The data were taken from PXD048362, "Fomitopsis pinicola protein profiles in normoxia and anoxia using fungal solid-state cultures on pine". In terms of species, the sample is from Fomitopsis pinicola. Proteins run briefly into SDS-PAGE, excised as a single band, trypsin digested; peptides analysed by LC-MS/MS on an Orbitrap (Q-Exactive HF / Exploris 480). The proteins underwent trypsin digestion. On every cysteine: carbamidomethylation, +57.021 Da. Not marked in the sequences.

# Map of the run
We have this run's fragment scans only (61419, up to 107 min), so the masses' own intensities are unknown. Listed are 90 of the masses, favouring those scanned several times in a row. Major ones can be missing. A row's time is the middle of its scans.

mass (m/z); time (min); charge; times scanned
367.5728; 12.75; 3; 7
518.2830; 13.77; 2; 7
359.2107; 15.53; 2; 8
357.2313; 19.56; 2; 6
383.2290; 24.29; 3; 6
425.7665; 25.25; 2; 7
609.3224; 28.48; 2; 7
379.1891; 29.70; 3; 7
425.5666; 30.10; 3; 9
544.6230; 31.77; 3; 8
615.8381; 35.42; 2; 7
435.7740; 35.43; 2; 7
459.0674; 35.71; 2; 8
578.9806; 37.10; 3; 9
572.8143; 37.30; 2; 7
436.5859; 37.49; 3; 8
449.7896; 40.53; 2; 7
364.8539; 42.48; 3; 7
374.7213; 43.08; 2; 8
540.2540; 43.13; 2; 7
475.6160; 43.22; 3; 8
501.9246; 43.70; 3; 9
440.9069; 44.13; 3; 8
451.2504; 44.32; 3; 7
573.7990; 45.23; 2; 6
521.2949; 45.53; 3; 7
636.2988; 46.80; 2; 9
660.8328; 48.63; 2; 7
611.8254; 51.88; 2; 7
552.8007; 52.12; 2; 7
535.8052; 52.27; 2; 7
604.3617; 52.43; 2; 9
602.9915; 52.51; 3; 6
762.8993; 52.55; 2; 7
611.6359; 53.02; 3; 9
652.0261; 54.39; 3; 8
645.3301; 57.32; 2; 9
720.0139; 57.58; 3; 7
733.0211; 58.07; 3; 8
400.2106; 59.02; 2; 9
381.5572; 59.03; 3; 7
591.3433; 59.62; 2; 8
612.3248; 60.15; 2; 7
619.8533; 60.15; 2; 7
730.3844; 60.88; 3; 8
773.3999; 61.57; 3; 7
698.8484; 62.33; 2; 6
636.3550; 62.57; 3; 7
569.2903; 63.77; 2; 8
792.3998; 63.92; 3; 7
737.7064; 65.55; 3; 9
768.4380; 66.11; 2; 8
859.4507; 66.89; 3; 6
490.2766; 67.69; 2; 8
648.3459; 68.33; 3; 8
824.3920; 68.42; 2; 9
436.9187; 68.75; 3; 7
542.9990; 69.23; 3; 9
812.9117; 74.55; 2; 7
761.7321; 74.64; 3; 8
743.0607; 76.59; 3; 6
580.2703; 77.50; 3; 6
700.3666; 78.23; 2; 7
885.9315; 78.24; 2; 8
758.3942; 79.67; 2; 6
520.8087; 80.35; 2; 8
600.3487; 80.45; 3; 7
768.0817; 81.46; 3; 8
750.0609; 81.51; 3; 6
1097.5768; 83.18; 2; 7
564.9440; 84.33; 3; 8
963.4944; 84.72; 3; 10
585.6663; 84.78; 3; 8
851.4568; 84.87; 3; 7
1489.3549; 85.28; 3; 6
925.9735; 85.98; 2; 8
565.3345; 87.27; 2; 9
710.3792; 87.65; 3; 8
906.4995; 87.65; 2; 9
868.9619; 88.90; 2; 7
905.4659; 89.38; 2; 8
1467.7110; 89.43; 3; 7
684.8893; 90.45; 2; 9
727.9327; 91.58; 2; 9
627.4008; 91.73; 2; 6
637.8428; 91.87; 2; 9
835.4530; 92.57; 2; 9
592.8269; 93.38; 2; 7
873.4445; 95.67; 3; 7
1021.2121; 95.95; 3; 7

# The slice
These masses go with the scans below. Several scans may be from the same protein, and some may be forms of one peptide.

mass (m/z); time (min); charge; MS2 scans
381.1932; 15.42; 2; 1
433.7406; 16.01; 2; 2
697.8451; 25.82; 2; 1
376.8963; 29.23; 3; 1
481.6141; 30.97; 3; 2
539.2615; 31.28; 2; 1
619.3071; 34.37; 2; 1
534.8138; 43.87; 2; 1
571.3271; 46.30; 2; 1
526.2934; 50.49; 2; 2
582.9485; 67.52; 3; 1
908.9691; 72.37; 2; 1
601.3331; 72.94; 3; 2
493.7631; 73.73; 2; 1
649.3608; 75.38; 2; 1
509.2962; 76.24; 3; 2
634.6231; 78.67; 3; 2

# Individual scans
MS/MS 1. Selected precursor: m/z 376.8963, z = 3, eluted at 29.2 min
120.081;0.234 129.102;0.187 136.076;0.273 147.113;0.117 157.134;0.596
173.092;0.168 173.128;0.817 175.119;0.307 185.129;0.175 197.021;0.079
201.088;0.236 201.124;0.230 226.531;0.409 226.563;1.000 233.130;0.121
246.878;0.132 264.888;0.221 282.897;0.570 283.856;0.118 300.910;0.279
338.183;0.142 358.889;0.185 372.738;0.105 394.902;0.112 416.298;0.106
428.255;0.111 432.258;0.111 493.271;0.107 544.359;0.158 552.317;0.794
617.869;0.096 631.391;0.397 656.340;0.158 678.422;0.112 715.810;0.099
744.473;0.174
Peptide: ALAEISQLKR (almost certain, 99%)
Assigned peaks:
157.134	a2
175.119	y1
185.129	b2
372.738	y6^2+
416.298	y3
428.255	y7-H2O^2+
544.359	y4
631.391	y5
744.473	y6

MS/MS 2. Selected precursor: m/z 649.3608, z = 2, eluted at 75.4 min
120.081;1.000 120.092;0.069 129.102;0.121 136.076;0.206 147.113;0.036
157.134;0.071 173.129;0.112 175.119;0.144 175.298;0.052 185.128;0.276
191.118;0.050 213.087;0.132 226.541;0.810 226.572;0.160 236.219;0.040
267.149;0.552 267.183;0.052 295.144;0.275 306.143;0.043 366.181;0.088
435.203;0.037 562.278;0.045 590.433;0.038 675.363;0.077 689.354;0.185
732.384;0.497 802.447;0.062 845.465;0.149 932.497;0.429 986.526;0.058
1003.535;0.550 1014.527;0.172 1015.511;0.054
Peptide: LAVPDIPTAWSK (highly likely, 90%)
Assigned peaks:
129.102	y1-H2O
147.113	y1
157.134	a2
185.128	b2
802.447	y7
1014.527	y9
Another precursor seems to contribute: FFASLGLNCIR/2 at m/z 649.34, with y1 175.119, b2 295.144, b3 366.181, y4 562.278, y5 675.363, y6 732.384, y7 845.465, y8 932.497, y9 1003.535

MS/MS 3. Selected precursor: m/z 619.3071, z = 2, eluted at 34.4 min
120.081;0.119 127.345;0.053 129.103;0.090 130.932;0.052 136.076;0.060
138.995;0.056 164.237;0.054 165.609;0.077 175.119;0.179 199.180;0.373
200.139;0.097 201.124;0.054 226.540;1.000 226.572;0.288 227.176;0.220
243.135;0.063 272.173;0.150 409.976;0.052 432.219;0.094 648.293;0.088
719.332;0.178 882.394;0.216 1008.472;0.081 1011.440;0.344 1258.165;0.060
Peptide: LLEYATDEQR (almost certain, 99%)
Assigned peaks:
136.076	imm(Y)
175.119	y1
199.180	a2
227.176	b2
243.135	int LE
432.219	y3
648.293	y5
719.332	y6
882.394	y7
1011.440	y8

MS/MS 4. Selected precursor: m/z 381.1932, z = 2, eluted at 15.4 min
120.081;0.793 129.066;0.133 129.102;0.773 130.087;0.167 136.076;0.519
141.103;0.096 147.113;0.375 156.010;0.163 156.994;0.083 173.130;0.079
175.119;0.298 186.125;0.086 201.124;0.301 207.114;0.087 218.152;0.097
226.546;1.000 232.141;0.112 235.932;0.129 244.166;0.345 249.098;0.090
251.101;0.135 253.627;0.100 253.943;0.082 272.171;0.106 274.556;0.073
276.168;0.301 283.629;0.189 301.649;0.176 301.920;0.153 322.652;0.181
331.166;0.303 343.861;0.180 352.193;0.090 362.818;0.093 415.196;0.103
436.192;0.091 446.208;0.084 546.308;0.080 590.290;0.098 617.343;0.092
Peptide: none found

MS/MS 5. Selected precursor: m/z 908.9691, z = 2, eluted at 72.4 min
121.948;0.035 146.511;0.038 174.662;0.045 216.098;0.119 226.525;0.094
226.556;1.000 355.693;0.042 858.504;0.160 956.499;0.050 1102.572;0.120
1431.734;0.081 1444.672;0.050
Peptide: NTGLDTLDEPITTTIGR (highly likely, 90%)
Assigned peaks:
216.098	b2
858.504	y8
1102.572	y10
1431.734	y13

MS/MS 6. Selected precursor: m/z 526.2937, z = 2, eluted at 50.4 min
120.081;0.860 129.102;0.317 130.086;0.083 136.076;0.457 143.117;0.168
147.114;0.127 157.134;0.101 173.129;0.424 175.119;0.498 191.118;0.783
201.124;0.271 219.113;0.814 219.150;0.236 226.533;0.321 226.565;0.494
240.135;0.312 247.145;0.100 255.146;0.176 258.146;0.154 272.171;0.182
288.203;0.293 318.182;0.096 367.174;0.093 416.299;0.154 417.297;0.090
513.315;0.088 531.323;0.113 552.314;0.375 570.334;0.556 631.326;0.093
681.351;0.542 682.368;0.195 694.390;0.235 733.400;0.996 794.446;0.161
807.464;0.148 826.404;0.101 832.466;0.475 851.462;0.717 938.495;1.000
Peptide: LSGLEYTIR (almost certain, 99%)
Assigned peaks:
136.076	imm(Y)
173.129	a2
175.119	y1
201.124	b2
240.135	b3-H2O
258.146	b3
288.203	y2
552.314	y4
681.351	y5
794.446	y6
851.462	y7
938.495	y8
Another precursor seems to contribute: AFVYGLQPR/2 at m/z 525.79, with b2 219.113, y2 272.171, b3 318.182, y4 513.315, y5 570.334, y6 733.400, y7 832.466

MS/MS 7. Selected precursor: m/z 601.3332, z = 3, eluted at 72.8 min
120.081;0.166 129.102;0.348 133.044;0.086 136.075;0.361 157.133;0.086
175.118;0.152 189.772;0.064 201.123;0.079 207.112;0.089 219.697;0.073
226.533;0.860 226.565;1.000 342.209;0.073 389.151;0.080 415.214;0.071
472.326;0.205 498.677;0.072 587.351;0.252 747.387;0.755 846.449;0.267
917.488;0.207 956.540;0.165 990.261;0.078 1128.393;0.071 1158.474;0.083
Peptide: IKVESVTQAVCDLALR (highly likely, 90%)
Assigned peaks:
133.044	imm(C(cam))
175.118	y1
389.151	int CDL
415.214	y7-NH3^2+
472.326	y4
587.351	y5
747.387	y6
846.449	y7
917.488	y8
956.540	b9

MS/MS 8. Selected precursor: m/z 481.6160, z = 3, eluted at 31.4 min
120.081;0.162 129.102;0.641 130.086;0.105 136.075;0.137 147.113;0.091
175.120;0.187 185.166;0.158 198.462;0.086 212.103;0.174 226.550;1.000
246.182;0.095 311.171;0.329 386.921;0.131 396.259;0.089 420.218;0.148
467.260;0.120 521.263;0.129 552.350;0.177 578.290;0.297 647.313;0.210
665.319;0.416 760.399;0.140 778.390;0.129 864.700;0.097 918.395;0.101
Peptide: unidentified

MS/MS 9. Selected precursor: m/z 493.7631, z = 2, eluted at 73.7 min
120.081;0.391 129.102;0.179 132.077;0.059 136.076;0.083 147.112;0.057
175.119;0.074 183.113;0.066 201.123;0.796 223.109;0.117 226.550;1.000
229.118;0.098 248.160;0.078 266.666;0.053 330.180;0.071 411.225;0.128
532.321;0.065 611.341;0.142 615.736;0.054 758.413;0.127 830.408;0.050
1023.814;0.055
Peptide: DLFSIYTK (almost certain, 99%)
Assigned peaks:
120.081	imm(F)
129.102	y1-H2O
136.076	imm(Y)
147.112	y1
201.123	a2
229.118	b2
248.160	y2
411.225	y3
611.341	y5
758.413	y6

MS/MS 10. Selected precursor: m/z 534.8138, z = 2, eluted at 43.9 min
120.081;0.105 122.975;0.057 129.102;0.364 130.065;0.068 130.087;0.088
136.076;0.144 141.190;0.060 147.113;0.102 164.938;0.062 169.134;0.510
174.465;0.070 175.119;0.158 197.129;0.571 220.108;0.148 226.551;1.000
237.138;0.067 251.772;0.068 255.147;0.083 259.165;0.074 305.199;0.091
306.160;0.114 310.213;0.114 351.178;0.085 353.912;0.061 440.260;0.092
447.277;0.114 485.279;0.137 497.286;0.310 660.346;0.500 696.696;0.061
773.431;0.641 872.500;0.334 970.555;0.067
Peptide: VPVLYGPAPR (almost certain, 99%)
Assigned peaks:
136.076	imm(Y)
169.134	a2
175.119	y1
197.129	b2
255.147	y2-NH3
310.213	int PVL
440.260	y4
485.279	y9^2+
497.286	y5
660.346	y6
773.431	y7
872.500	y8

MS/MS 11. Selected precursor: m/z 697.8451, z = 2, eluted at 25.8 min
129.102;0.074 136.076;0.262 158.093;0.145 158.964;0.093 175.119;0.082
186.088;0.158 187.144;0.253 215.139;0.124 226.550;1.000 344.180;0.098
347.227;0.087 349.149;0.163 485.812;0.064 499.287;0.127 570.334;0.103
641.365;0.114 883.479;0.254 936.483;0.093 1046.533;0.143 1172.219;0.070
Peptide: NAYYNQAAPVQR (almost certain, 99%)
Assigned peaks:
136.076	imm(Y)
158.093	a2
175.119	y1
186.088	b2
349.149	b3
570.334	y5
641.365	y6
883.479	y8
1046.533	y9

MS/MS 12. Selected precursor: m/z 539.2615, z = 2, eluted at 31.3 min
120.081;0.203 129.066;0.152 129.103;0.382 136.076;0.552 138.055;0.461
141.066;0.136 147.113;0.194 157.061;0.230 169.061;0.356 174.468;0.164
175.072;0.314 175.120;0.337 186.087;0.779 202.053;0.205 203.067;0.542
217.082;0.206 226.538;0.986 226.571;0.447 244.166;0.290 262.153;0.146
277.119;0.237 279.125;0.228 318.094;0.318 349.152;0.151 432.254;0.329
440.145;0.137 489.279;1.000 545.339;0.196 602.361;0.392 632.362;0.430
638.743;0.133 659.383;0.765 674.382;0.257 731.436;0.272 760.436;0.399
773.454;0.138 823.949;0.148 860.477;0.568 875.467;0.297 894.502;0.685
Peptide: SDDTGLGGLSR (almost certain, 99%)
Assigned peaks:
175.072	a2
175.120	y1
203.067	b2
262.153	y2
318.094	b3
432.254	y4
489.279	y5
602.361	y6
659.383	y7
760.436	y8
875.467	y9

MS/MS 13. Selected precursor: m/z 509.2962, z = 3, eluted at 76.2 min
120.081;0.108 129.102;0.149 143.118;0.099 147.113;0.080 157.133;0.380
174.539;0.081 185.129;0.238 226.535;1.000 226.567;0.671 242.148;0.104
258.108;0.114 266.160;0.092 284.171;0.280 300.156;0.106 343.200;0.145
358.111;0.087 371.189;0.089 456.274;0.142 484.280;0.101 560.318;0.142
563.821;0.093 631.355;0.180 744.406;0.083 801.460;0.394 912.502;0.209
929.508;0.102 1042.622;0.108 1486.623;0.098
Peptide: LAEGILQGLAYLHK (almost certain, 99%)
Assigned peaks:
129.102	y1-H2O
147.113	y1
157.133	a2
185.129	b2
242.148	int LQ
258.108	int AEG
266.160	y2-H2O
284.171	y2
300.156	int EGI
343.200	a4
371.189	b4
484.280	b5
560.318	y4
631.355	y5
801.460	y7
912.502	y8-NH3
929.508	y8
1042.622	y9

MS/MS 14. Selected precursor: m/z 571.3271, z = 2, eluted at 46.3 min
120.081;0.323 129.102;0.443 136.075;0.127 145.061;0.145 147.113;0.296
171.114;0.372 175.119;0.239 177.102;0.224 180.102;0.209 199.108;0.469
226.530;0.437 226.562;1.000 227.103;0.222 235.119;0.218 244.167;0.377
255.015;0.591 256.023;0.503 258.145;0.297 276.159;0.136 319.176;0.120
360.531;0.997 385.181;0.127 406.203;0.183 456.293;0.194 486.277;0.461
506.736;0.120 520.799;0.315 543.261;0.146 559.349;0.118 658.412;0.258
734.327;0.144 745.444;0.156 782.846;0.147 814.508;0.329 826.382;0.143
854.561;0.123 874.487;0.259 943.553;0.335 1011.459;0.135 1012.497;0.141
Peptide: TPEGVVLAVEK (almost certain, 99%)
Assigned peaks:
129.102	y1-H2O
147.113	y1
171.114	a2
199.108	b2
258.145	y2-H2O
276.159	y2
520.799	y10^2+
559.349	y5
658.412	y6
814.508	y8
943.553	y9

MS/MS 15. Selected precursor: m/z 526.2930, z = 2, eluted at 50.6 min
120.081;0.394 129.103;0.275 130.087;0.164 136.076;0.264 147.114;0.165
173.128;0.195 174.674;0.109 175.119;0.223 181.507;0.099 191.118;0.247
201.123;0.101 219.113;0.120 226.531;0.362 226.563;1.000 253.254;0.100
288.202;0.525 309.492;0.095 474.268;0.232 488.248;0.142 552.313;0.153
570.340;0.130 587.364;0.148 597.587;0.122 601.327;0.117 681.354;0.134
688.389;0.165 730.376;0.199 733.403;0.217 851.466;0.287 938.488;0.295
The same precursor as scan 6 and at about the same time. The peaks in common include scan 6's b2, y1, y2, y4, y5, y7 and y8.
Peptide: LSGLEYTIR (almost certain, 99%)
Assigned peaks:
136.076	imm(Y)
173.128	a2
175.119	y1
201.123	b2
288.202	y2
552.313	y4
681.354	y5
851.466	y7
938.488	y8

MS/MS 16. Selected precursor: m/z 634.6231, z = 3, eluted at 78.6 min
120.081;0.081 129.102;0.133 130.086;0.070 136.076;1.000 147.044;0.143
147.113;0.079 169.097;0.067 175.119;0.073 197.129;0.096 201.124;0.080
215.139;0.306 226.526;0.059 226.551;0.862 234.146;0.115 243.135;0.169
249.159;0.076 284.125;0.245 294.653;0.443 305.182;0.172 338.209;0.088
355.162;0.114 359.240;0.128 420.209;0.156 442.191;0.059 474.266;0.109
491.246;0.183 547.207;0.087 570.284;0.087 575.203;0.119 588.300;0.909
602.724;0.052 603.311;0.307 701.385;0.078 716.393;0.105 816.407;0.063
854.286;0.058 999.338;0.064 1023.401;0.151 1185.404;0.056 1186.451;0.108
Peptide: KFDEWSDDYLEDLAR (highly likely, 90%)
Assigned peaks:
120.081	imm(F)
136.076	imm(Y)
175.119	y1
359.240	y3
474.266	y4
603.311	y5
716.393	y6
1023.401	b8
1186.451	b9

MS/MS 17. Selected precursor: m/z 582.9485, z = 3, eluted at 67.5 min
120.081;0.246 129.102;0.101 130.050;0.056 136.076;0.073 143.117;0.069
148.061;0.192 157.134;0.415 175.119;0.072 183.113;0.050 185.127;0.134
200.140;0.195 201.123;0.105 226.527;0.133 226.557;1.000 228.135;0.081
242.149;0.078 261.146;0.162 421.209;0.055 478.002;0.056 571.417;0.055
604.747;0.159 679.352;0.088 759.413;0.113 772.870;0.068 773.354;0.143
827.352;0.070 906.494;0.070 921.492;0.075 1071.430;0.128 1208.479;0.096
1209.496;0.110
Peptide: ALQILHDEFEMNMR (highly likely, 90%)
Assigned peaks:
120.081	imm(F)
157.134	a2
175.119	y1
185.127	b2
604.747	y9^2+
773.354	y12-NH3^2+
827.352	y6
1071.430	y8
1208.479	y9

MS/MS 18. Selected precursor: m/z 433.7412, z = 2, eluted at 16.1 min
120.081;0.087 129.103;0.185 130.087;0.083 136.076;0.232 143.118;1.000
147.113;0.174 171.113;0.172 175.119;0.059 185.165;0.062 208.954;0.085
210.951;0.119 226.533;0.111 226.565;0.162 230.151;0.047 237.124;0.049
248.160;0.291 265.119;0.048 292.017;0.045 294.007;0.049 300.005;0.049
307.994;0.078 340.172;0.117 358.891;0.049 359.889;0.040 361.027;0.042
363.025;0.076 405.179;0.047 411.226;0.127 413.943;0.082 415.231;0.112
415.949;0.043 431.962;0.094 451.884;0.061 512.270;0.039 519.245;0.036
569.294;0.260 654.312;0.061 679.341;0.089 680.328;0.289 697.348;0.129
Peptide: unidentified

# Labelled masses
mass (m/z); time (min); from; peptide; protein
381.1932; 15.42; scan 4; not assigned; -
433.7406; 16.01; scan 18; not assigned; -
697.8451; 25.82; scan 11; NAYYNQAAPVQR; DUF302 domain-containing protein (S8EA96)
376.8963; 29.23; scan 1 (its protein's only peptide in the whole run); ALAEISQLKR; Nuclear segregation protein Bfr1 (S8DRR0) (rests on one peptide)
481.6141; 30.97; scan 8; not assigned; -
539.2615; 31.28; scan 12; SDDTGLGGLSR; RRM domain-containing protein (S8DJ31)
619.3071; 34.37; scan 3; LLEYATDEQR; ARM repeat-containing protein (A0A165P285)
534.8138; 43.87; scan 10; VPVLYGPAPR; NAD-binding protein (S8DP35)
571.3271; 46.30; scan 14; TPEGVVLAVEK; Proteasome subunit alpha type (S8EFK8)
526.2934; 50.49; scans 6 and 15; LSGLEYTIR; mitogen-activated protein kinase kinase (S8DXH5)
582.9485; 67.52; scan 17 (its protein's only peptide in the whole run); ALQILHDEFEMNMR; L-lactate dehydrogenase (cytochrome) (A0A165SN93) (rests on one peptide)
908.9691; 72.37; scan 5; NTGLDTLDEPITTTIGR; Protein YIP (S8FTC1)
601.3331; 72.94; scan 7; IKVESVTQAVCDLALR; Proteasome subunit alpha type (S8EFK8)
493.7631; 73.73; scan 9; DLFSIYTK; Protein YIP (S8FTC1)
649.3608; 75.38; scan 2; LAVPDIPTAWSK; NADP-dependent oxidoreductase domain-containing protein (S8DUR5)
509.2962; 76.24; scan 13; LAEGILQGLAYLHK; mitogen-activated protein kinase kinase (S8DXH5)
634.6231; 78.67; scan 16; KFDEWSDDYLEDLAR; mitogen-activated protein kinase kinase (S8DXH5)

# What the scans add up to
- Scans 5 and 9: 2 peptides of Protein YIP (FOMPIDRAFT_124673, S8FTC1, Fomitopsis schrenkii). These scans cover residues 97-121 of its 276 residues.
- Scans 6, 13, 15 and 16: 3 peptides of mitogen-activated protein kinase kinase (FOMPIDRAFT_1024909, S8DXH5, Fomitopsis schrenkii). These scans cover residues 116-130, 230-243 and 295-303 of its 439 residues.
- Scans 7 and 14: 2 peptides of Proteasome subunit alpha type (FOMPIDRAFT_1022034, S8EFK8, Fomitopsis schrenkii). These scans cover residues 42-52 and 107-122 of its 242 residues.